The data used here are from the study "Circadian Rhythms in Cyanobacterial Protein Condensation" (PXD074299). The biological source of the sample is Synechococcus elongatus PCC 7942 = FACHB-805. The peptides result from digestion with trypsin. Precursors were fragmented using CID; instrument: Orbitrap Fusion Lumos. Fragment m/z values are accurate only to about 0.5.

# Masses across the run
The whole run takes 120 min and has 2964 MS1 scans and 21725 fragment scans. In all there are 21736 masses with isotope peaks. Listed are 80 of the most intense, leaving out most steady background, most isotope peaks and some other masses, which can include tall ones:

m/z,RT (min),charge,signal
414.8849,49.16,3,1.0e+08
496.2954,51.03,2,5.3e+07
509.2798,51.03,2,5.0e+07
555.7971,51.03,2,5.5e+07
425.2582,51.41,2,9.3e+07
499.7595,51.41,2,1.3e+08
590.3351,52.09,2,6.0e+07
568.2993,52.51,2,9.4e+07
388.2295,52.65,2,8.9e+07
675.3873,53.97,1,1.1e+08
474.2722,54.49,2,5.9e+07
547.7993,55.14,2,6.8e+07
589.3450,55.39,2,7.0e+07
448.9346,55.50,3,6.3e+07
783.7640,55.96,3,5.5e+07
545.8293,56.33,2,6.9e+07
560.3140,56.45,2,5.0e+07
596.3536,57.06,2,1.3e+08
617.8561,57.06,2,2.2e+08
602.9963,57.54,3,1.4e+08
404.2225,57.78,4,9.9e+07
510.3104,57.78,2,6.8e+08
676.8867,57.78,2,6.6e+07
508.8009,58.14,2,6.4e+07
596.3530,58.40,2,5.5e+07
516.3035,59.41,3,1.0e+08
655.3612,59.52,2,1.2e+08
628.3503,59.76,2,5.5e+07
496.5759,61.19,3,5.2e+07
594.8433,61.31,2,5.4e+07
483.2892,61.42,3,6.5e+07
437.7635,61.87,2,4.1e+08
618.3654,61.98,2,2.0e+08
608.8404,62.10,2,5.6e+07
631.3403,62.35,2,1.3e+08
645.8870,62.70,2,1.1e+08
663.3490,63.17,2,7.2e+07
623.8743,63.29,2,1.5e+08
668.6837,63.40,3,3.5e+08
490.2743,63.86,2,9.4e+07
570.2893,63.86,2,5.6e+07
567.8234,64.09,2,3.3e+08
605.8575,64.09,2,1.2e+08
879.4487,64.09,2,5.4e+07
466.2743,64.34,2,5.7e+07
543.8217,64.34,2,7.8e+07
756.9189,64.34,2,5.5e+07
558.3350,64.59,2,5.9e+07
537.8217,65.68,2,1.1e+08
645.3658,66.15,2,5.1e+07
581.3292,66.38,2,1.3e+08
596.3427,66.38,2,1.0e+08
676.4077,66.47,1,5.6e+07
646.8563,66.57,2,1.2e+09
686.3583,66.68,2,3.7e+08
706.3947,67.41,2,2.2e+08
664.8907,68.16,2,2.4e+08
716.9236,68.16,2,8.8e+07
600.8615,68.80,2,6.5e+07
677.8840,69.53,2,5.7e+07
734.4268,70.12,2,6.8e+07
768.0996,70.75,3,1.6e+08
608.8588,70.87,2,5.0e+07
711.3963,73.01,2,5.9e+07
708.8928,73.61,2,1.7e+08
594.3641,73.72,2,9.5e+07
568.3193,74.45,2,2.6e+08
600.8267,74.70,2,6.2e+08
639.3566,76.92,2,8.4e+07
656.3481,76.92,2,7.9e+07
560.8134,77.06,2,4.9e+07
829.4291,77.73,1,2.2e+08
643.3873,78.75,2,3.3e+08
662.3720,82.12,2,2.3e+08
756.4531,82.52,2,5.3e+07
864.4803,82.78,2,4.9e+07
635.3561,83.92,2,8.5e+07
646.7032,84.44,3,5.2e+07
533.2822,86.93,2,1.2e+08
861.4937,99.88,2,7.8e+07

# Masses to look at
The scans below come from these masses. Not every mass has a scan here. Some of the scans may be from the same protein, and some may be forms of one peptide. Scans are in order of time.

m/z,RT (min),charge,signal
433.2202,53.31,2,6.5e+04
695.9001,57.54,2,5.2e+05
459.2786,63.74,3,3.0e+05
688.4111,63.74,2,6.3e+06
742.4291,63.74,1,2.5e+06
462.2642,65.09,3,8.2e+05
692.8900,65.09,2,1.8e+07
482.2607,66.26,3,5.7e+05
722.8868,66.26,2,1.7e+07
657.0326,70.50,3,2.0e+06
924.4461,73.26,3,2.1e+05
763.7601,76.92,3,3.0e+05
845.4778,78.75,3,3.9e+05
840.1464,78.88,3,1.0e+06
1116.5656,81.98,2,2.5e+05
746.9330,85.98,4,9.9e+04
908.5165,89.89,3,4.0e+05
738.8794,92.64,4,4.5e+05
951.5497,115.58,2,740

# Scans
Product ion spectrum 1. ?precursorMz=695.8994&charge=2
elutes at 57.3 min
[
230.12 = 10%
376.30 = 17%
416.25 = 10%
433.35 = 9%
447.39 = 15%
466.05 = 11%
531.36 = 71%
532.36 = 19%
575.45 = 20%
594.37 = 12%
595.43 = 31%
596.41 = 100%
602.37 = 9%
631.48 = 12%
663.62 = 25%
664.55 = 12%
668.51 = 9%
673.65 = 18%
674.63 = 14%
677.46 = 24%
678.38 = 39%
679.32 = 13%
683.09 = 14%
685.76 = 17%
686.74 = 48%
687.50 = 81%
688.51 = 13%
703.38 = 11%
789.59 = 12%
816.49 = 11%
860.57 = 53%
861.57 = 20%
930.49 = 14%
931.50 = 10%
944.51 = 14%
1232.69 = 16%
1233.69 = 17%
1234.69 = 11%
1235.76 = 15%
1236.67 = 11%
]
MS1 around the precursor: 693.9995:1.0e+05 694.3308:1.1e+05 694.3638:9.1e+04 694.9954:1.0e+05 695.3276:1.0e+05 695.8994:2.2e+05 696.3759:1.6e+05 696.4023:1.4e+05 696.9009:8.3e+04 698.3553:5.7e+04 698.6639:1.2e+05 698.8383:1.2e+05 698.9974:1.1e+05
What it could be:
* (tmt)-GEDATIQAK(tmt) (prob. 99%)
Source protein: Proton-translocating NADH-quinone oxidoreductase, chain L (Synpcc7942_1977, Q31LR2)
Annotation: 376.30 y1; 416.25 b2; 447.39 y2; 531.36 b3; 532.36 b3+i; 575.45 y3; 602.37 b4; 686.74 prec-H2O(2+); 688.51 y4; 703.38 b5; 789.59 y5; 816.49 b6; 860.57 y6; 861.57 y6+i; 944.51 b7

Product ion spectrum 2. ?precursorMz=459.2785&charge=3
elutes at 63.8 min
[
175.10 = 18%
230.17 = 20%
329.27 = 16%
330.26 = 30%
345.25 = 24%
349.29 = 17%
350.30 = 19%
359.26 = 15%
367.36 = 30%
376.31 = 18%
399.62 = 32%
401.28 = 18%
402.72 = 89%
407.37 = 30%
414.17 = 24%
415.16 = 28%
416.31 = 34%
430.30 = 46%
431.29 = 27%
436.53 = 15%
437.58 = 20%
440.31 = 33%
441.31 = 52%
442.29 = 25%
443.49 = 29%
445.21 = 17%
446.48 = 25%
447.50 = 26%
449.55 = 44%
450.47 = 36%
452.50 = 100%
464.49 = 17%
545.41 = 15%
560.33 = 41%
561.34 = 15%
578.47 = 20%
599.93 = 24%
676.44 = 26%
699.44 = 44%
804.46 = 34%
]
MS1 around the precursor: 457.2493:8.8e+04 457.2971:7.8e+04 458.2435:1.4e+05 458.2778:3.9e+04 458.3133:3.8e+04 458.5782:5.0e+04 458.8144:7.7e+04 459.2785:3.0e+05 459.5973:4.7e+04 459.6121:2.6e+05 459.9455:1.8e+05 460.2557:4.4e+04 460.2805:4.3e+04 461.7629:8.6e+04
What it could be:
* (tmt)-QVLEVDSK(tmt) (prob. 90%)
Source protein: Proton-translocating NADH-quinone oxidoreductase, chain L (Synpcc7942_1977, Q31LR2)
Annotation: 330.26 a1 or y4-H2O(2+); 350.30 b4(2+); 359.26 y1-NH3; 376.31 y1; 399.62 b5(2+); 440.31 b2-NH3; 445.21 y2-H2O; 578.47 y3; 699.44 b4

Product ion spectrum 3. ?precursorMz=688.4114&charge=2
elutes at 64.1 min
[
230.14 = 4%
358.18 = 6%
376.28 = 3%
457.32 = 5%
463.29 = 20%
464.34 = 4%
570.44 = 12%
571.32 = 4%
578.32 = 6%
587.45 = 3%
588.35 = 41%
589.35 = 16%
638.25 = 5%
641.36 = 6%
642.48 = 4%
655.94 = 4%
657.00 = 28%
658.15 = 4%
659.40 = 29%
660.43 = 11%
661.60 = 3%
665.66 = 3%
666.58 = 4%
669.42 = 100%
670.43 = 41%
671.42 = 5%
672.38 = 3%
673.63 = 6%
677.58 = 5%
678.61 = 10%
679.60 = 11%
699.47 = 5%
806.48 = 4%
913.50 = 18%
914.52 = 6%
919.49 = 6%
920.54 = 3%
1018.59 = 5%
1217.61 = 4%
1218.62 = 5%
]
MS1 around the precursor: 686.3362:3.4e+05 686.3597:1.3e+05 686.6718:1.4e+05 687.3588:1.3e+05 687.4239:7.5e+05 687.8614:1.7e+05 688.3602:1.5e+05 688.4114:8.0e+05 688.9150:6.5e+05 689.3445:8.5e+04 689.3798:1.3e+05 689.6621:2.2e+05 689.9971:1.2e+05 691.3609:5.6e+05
The same neutral mass as scan 2, in a different charge state and at about the same time. The peaks in common include scan 2's b4, y1 and y3.
What it could be:
* (tmt)-QVLEVDSK(tmt) (prob. 99%)
Source protein: Proton-translocating NADH-quinone oxidoreductase, chain L (Synpcc7942_1977, Q31LR2)
Annotation: 358.18 b1; 376.28 y1; 457.32 b2; 463.29 y2; 464.34 y2+i; 570.44 b3; 571.32 b3+i; 578.32 y3; 659.40 y4-H2O; 660.43 y4-H2O+i; 679.60 prec-H2O(2+); 699.47 b4; 806.48 y5; 913.50 b6; 914.52 b6+i; 919.49 y6; 920.54 y6+i; 1018.59 y7

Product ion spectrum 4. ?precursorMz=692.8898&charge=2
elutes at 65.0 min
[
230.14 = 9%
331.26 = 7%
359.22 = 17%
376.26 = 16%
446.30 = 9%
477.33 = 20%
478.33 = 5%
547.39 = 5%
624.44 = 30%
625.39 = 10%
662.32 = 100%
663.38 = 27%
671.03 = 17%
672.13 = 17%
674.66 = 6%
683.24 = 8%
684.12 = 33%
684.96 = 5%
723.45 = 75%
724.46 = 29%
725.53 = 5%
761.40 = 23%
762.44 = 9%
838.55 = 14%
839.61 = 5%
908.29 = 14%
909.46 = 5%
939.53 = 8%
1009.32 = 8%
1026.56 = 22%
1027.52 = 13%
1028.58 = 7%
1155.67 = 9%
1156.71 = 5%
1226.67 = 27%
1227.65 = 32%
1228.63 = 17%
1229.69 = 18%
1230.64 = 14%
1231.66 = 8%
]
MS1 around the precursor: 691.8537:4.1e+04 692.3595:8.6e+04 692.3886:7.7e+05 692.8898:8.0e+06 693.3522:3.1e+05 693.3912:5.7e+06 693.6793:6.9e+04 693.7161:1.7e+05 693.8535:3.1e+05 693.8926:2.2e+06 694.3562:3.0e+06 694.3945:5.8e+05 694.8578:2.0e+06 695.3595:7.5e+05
What it could be:
* (tmt)-ESTDVFTK(tmt) (prob. 99%)
Source protein: Sulfate-binding protein (sbpA, P27366)
Annotation: 331.26 a1; 359.22 b1; 376.26 y1; 446.30 b2; 477.33 y2; 478.33 y2+i; 547.39 b3; 624.44 y3; 625.39 y3+i; 662.32 b4; 663.38 b4+i; 684.12 prec-H2O(2+); 723.45 y4; 724.46 y4+i; 761.40 b5; 762.44 b5+i; 838.55 y5; 839.61 y5+i; 939.53 y6; 1026.56 y7; 1027.52 y7+i

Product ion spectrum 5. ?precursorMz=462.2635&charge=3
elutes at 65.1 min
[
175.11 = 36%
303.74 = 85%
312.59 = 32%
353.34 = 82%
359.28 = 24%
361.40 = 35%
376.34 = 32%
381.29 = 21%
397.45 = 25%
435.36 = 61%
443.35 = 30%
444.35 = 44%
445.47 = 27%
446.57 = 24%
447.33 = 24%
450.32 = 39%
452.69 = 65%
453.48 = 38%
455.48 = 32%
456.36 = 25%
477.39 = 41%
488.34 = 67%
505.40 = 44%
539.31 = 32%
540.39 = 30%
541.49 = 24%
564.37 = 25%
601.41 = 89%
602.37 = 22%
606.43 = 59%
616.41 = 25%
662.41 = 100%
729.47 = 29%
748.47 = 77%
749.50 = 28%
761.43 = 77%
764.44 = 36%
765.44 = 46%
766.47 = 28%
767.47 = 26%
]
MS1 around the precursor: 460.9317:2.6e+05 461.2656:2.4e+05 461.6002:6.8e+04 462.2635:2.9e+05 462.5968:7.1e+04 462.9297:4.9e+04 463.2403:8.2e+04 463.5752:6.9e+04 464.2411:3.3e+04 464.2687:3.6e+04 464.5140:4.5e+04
Same neutral mass as scan 4, at another charge and at about the same time. Shared peaks include that scan's b1, b4, b5, y1 and y2.
What it could be:
* (tmt)-ESTDVFTK(tmt) (prob. 99%)
Source protein: Sulfate-binding protein (sbpA, P27366)
Annotation: 359.28 b1; 376.34 y1; 381.29 b5(2+); 477.39 y2; 505.40 b7(2+); 662.41 b4; 761.43 b5

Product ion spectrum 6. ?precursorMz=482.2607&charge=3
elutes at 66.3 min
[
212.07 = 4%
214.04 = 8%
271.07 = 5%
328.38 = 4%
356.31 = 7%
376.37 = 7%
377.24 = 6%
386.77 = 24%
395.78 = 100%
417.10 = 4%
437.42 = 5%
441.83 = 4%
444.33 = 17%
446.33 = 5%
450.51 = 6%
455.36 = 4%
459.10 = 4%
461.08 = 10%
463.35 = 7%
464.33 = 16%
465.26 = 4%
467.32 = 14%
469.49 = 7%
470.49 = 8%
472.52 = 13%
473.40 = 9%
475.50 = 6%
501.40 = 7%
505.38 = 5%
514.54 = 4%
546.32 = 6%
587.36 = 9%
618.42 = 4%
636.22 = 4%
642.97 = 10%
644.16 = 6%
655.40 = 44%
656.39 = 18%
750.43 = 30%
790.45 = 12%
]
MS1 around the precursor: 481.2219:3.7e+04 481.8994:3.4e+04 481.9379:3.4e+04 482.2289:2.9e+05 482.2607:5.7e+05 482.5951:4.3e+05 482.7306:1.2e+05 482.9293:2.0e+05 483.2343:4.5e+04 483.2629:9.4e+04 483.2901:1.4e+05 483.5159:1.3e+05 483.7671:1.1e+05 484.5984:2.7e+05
What it could be:
* (tmt)-TIPNPM(ox)ELER (prob. 90%)
Source protein: Nif11 domain-containing protein (Synpcc7942_2366, Q31KM3)
Annotation: 386.77 y6-H2O(2+); 395.78 y6(2+); 444.33 b2; 450.51 b6(2+); 501.40 y8(2+); 546.32 y4; 655.40 b4; 656.39 b4+i; 790.45 y6

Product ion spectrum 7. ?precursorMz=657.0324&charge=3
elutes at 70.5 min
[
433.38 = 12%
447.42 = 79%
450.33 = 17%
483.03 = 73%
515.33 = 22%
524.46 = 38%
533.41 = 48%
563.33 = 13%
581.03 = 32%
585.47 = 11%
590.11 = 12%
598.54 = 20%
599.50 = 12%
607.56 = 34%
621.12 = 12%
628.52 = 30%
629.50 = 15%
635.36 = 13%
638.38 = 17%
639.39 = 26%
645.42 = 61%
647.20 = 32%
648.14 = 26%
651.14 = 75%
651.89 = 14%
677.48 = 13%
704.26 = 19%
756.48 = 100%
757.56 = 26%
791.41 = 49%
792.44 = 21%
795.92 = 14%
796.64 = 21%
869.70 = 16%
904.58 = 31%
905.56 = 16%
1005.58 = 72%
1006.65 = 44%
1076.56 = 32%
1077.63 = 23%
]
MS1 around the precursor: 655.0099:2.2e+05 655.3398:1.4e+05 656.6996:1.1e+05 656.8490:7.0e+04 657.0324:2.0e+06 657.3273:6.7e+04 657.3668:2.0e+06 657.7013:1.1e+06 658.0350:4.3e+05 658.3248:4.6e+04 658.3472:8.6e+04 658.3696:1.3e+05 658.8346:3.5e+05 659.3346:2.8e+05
What it could be:
* (tmt)-EGVIQHATINNLAFGR (prob. 99%)
Source protein: thioredoxin-dependent peroxiredoxin (tpxA, Q7X4K8)
Annotation: 447.42 b6(2+); 450.33 y4; 483.03 b7(2+); 515.33 b3; 524.46 b8-H2O(2+); 533.41 b8(2+); 563.33 y5; 581.03 b9-H2O(2+); 590.11 b9(2+); 598.54 y11-H2O(2+); 607.56 y11(2+); 628.52 b4; 629.50 b4+i; 647.20 b10(2+); 651.14 prec-H2O(3+); 677.48 y6; 704.26 b11(2+); 756.48 b5; 757.56 b5+i; 791.41 y7; 792.44 y7+i; 795.92 b13(2+); 869.70 b14(2+); 904.58 y8; 905.56 y8+i; 1005.58 y9; 1006.65 y9+i; 1076.56 y10; 1077.63 y10+i

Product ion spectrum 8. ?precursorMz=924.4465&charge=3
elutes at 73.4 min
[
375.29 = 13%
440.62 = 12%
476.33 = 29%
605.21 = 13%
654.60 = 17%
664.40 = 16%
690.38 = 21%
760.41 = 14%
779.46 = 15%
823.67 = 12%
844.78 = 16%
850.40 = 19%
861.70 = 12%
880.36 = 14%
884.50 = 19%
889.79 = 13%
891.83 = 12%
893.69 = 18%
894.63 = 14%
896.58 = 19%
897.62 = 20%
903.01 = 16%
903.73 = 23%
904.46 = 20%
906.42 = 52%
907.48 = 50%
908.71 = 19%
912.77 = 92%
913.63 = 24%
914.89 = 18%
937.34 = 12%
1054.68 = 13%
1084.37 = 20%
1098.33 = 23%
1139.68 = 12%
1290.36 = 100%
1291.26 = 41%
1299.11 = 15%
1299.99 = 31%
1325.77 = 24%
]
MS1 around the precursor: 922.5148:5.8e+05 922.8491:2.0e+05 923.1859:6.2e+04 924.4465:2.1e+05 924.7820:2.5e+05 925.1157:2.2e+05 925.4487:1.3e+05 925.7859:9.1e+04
What it could be:
* (tmt)-YVIAM(ox)GAC(cam)TITGGM(ox)FSADSTTTVR (prob. 90%)
Source protein: NAD(P)H-quinone oxidoreductase subunit K (ndhK, Q31P08)
Annotation: 375.29 y3; 476.33 y4; 664.40 y6; 779.46 y7; 823.67 b5; 844.78 b14(2+); 850.40 y8; 880.36 b6; 1054.68 b18(2+); 1084.37 y10 or y21(2+); 1098.33 b19(2+); 1139.68 b20-H2O(2+); 1290.36 b23-H2O(2+); 1299.11 b23(2+); 1325.77 b10

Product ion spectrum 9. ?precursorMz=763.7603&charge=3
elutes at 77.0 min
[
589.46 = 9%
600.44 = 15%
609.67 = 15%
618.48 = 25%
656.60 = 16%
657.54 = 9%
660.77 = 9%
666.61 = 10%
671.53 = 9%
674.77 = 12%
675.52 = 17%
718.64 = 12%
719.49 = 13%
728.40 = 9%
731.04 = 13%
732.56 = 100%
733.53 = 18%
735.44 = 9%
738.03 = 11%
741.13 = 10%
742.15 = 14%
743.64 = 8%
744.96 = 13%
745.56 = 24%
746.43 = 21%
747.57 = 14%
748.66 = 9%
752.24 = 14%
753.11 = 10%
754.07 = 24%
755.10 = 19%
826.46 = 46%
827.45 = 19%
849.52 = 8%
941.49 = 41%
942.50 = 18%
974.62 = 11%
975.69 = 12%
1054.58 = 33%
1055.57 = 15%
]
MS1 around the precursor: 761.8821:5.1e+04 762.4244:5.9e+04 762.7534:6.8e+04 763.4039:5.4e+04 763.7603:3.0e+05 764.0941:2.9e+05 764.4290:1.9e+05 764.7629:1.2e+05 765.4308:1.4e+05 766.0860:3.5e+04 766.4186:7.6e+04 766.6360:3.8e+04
What it could be:
* K(tmt)EISTAYNVLDPAEGIALR (prob. 55%)
Source protein: thioredoxin-dependent peroxiredoxin (tpxA, Q7X4K8), if the peptide is right
Annotation: 600.44 b3; 618.48 b9(2+); 732.56 b11(2+); 826.46 y8; 827.45 y8+i; 941.49 y9; 942.50 y9+i; 1054.58 y10; 1055.57 y10+i

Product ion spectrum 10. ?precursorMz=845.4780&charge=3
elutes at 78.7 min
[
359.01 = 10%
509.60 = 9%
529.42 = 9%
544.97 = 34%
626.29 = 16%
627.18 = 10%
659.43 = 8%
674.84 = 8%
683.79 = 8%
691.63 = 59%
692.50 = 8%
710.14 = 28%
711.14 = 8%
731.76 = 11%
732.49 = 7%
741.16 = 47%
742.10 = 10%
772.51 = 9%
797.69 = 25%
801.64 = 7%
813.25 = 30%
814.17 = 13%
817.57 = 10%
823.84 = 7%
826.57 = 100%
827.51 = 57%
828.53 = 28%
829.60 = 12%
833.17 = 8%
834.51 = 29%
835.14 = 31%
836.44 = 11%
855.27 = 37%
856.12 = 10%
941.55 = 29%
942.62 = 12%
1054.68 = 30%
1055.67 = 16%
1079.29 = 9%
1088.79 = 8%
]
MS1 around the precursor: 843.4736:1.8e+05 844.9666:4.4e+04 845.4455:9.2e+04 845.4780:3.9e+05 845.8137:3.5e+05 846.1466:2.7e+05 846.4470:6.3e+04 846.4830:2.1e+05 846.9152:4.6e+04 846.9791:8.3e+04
What it could be: unidentified

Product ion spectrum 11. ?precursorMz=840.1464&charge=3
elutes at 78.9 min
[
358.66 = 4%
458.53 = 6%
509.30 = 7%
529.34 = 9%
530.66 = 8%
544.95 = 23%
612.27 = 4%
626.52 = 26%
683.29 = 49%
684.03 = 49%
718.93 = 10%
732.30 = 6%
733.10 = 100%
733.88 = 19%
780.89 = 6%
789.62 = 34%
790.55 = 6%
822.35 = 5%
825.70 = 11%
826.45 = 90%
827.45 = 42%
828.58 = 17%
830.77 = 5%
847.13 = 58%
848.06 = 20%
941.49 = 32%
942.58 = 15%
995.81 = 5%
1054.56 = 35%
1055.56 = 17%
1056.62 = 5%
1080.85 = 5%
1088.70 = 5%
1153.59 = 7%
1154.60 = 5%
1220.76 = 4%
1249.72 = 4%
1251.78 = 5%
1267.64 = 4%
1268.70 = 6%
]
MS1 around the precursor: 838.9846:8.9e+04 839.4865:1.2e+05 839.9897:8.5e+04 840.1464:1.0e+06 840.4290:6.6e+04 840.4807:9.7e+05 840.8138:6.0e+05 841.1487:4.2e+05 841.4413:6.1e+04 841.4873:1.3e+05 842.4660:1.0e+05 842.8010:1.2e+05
What it could be:
* (tmt)-K(tmt)EISTAYNVLDPAEGIALR (prob. 99%)
Source protein: thioredoxin-dependent peroxiredoxin (tpxA, Q7X4K8)
Annotation: 358.66 b2(2+); 509.30 b5(2+); 529.34 y5; 544.95 b6(2+); 626.52 b7(2+); 683.29 b8(2+); 733.10 b9(2+); 789.62 b10(2+); 826.45 y8; 827.45 y8+i; 847.13 b11(2+); 941.49 y9; 942.58 y9+i; 995.81 b14(2+); 1054.56 y10; 1055.56 y10+i; 1080.85 b16(2+); 1088.70 b6; 1153.59 y11; 1154.60 y11+i; 1249.72 y12-H2O; 1251.78 b7; 1267.64 y12

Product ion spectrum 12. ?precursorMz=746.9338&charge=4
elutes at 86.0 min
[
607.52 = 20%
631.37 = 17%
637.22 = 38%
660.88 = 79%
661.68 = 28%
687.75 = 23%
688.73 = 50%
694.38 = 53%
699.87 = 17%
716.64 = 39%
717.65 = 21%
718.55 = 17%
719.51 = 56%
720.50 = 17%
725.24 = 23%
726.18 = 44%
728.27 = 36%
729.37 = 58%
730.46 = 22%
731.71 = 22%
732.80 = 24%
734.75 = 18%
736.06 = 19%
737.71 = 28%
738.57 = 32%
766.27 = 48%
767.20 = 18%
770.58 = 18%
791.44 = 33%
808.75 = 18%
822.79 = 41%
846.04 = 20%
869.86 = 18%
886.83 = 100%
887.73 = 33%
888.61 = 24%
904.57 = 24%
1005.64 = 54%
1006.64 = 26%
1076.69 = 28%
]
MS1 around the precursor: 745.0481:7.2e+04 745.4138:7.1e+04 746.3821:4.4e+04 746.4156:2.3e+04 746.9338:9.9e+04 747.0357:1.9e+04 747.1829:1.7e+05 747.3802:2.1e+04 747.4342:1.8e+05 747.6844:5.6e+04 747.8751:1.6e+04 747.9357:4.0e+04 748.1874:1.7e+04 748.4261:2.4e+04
Relative to scan 7, the neutral mass is about 1015.63 Da heavier. The peaks in common include scan 7's y7, y8, y9, y10 and y11(2+).
What it could be:
* (tmt)-GLFIIDK(tmt)EGVIQHATINNLAFGR (prob. 99%)
Source protein: thioredoxin-dependent peroxiredoxin (tpxA, Q7X4K8)
Annotation: 607.52 y11(2+); 637.22 b13(3+); 660.88 b14(3+); 716.64 b9(2+); 728.27 y13(2+); 766.27 b10(2+); 791.44 y7; 822.79 b11(2+); 886.83 b12(2+); 904.57 y8; 1005.64 y9; 1006.64 y9+i; 1076.69 y10

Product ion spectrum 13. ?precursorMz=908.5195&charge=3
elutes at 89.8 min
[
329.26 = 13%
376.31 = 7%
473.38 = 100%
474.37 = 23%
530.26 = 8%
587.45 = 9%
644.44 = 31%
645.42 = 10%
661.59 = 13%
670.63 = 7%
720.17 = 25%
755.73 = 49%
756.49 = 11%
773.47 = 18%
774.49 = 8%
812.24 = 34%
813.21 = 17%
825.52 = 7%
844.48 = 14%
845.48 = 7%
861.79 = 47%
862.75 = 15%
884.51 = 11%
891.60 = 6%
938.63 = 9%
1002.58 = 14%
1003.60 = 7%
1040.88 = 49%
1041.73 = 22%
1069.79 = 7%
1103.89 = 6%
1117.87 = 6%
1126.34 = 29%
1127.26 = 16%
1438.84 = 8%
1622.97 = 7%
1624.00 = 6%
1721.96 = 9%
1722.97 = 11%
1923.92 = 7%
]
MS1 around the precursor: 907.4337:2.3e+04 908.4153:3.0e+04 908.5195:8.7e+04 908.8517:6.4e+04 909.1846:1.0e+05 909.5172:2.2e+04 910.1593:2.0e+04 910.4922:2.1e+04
What it could be:
* (tmt)-VPNN(deam)GIITNSVVALVTQEGNPK(tmt) (prob. 80%)
* (tmt)-VPN(deam)NGIITNSVVALVTQEGNPK(tmt) (prob. 15%)
Too few site-determining ions to place the modification firmly.
Source protein: Sulfate-binding protein (sbpA, P27366)
Annotation, assuming the first: 329.26 b1; 376.31 y1; 473.38 y2; 474.37 y2+i; 587.45 y3; 644.44 y4; 645.42 y4+i; 661.59 b11-H2O(2+); 670.63 b11(2+); 720.17 b12(2+); 755.73 b13(2+); 773.47 y5; 774.49 y5+i; 812.24 b14(2+); 825.52 b6; 861.79 b15(2+); 884.51 y6-NH3 or y15-H2O(2+); 938.63 b7; 1002.58 y7; 1003.60 y7+i; 1040.88 b18(2+); 1126.34 b20(2+); 1438.84 b12; 1622.97 b14; 1624.00 b14+i; 1721.96 b15; 1722.97 b15+i

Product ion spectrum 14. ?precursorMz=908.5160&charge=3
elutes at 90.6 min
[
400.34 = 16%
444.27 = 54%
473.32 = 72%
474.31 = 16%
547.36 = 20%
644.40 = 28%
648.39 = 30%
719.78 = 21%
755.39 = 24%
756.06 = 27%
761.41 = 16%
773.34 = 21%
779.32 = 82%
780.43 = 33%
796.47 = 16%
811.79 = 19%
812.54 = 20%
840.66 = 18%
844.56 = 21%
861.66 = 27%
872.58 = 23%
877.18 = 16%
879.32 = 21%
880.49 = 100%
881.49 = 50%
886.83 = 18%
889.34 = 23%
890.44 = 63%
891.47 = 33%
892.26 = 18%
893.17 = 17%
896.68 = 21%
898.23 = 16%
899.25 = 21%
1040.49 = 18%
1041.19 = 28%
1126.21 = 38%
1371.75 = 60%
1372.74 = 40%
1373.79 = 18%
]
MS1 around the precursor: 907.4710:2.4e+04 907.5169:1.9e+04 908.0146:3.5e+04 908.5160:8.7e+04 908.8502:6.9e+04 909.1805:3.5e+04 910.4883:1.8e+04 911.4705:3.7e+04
What it could be:
* (tmt)-VPNN(deam)GIITNSVVALVTQEGNPK(tmt) (prob. 40%)
* (tmt)-VPN(deam)NGIITNSVVALVTQEGNPK(tmt) (prob. 10%)
* (tmt)-VPNNGIITN(deam)SVVALVTQEGNPK(tmt) (prob. 5%)
Too few site-determining ions to place the modification firmly.
Source protein: Sulfate-binding protein (sbpA, P27366), if the peptide is right
Annotation, assuming the first: 473.32 y2; 474.31 y2+i; 644.40 y4; 719.78 b12(2+); 755.39 b13(2+) or y5-H2O; 773.34 y5; 811.79 b14(2+); 861.66 b15(2+); 1040.49 b18(2+); 1126.21 b20(2+)

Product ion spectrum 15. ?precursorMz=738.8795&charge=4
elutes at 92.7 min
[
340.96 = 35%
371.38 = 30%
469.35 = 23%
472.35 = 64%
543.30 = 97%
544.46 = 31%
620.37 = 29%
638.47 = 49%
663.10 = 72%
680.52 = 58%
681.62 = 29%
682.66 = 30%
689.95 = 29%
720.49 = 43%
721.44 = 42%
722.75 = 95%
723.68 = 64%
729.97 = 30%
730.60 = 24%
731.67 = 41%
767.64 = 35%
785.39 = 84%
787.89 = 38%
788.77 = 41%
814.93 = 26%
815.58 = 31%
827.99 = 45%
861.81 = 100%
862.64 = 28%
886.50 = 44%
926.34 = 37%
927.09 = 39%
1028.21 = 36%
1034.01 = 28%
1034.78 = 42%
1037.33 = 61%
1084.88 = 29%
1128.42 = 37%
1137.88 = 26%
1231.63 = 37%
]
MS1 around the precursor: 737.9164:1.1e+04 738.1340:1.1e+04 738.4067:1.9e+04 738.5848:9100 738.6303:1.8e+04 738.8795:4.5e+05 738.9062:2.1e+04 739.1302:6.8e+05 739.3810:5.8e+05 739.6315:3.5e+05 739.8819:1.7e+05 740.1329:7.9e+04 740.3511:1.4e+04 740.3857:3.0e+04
What it could be:
* (tmt)-SGYTFTSEEFIHTITELSHATPVR (prob. 99%)
Source protein: Nif11 domain-containing protein (Synpcc7942_2366, Q31KM3)
Annotation: 340.96 y6(2+); 371.38 y3; 472.35 y4; 543.30 y5; 544.46 y5+i; 620.37 b4-H2O; 638.47 b4; 663.10 y12(2+); 680.52 y6; 681.62 y6+i; 689.95 y18(3+) or b10(2+); 731.67 y13(2+); 767.64 y7; 785.39 b5; 787.89 y14(2+); 814.93 b12(2+); 827.99 b20(3+); 861.81 y15(2+) or b21(3+); 886.50 b6; 926.34 y16(2+); 927.09 b23(3+); 1034.01 y18(2+); 1037.33 b16(2+); 1084.88 y19(2+) or b17-H2O(2+); 1231.63 b9

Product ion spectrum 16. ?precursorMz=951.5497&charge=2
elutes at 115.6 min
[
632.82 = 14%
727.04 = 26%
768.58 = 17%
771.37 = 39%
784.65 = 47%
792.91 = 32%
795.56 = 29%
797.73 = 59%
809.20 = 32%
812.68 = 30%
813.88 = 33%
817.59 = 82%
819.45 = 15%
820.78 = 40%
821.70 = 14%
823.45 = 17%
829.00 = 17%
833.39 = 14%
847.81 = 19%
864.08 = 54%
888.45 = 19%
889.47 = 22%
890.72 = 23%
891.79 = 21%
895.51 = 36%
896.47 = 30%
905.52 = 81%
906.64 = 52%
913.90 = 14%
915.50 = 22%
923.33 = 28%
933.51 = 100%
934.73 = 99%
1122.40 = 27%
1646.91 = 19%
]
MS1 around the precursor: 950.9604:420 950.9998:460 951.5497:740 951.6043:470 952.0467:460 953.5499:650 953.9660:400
What it could be: no reliable match

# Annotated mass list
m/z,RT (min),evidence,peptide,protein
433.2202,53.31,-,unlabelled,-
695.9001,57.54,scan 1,(tmt)-GEDATIQAK(tmt),"Proton-translocating NADH-quinone oxidoreductase, chain L (Q31LR2)"
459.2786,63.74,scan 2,(tmt)-QVLEVDSK(tmt),"Proton-translocating NADH-quinone oxidoreductase, chain L (Q31LR2)"
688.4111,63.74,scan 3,(tmt)-QVLEVDSK(tmt),"Proton-translocating NADH-quinone oxidoreductase, chain L (Q31LR2)"
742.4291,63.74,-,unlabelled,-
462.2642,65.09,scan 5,(tmt)-ESTDVFTK(tmt),sbpA
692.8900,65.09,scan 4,(tmt)-ESTDVFTK(tmt),sbpA
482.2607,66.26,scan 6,(tmt)-TIPNPM(ox)ELER,Nif11 domain-containing protein (Q31KM3)
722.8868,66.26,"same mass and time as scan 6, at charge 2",(tmt)-TIPNPM(ox)ELER,Nif11 domain-containing protein (Q31KM3)
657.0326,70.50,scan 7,(tmt)-EGVIQHATINNLAFGR,tpxA
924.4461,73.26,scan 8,(tmt)-YVIAM(ox)GAC(cam)TITGGM(ox)FSADSTTTVR,ndhK
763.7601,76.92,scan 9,K(tmt)EISTAYNVLDPAEGIALR (uncertain),"tpxA, if the peptide is right"
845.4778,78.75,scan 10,unlabelled,-
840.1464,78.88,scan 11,(tmt)-K(tmt)EISTAYNVLDPAEGIALR,tpxA
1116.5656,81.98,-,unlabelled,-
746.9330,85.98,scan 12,(tmt)-GLFIIDK(tmt)EGVIQHATINNLAFGR,tpxA
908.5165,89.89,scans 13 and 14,(tmt)-VPNN(deam)GIITNSVVALVTQEGNPK(tmt) (site uncertain),sbpA
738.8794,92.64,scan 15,(tmt)-SGYTFTSEEFIHTITELSHATPVR,Nif11 domain-containing protein (Q31KM3)
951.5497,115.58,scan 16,unlabelled,-

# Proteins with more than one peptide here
- Scans 1, 2 and 3: 2 peptides of Proton-translocating NADH-quinone oxidoreductase, chain L (Synpcc7942_1977, Q31LR2). These scans cover residues 460-468 and 609-616 of its 665 residues.
- Scans 4, 5 and 13: 2 peptides of Sulfate-binding protein (sbpA, P27366). These scans cover residues 125-146 and 213-220 of its 350 residues. Scan 14 may belong here too.
- Scans 6 and 15: 2 peptides of Nif11 domain-containing protein (Synpcc7942_2366, Q31KM3). These scans cover residues 39-62 and 73-82 of its 92 residues.
- Scans 7, 11 and 12: 3 peptides of thioredoxin-dependent peroxiredoxin (tpxA, Q7X4K8). These scans cover residues 109-150 of its 198 residues. Scan 9 may belong here too.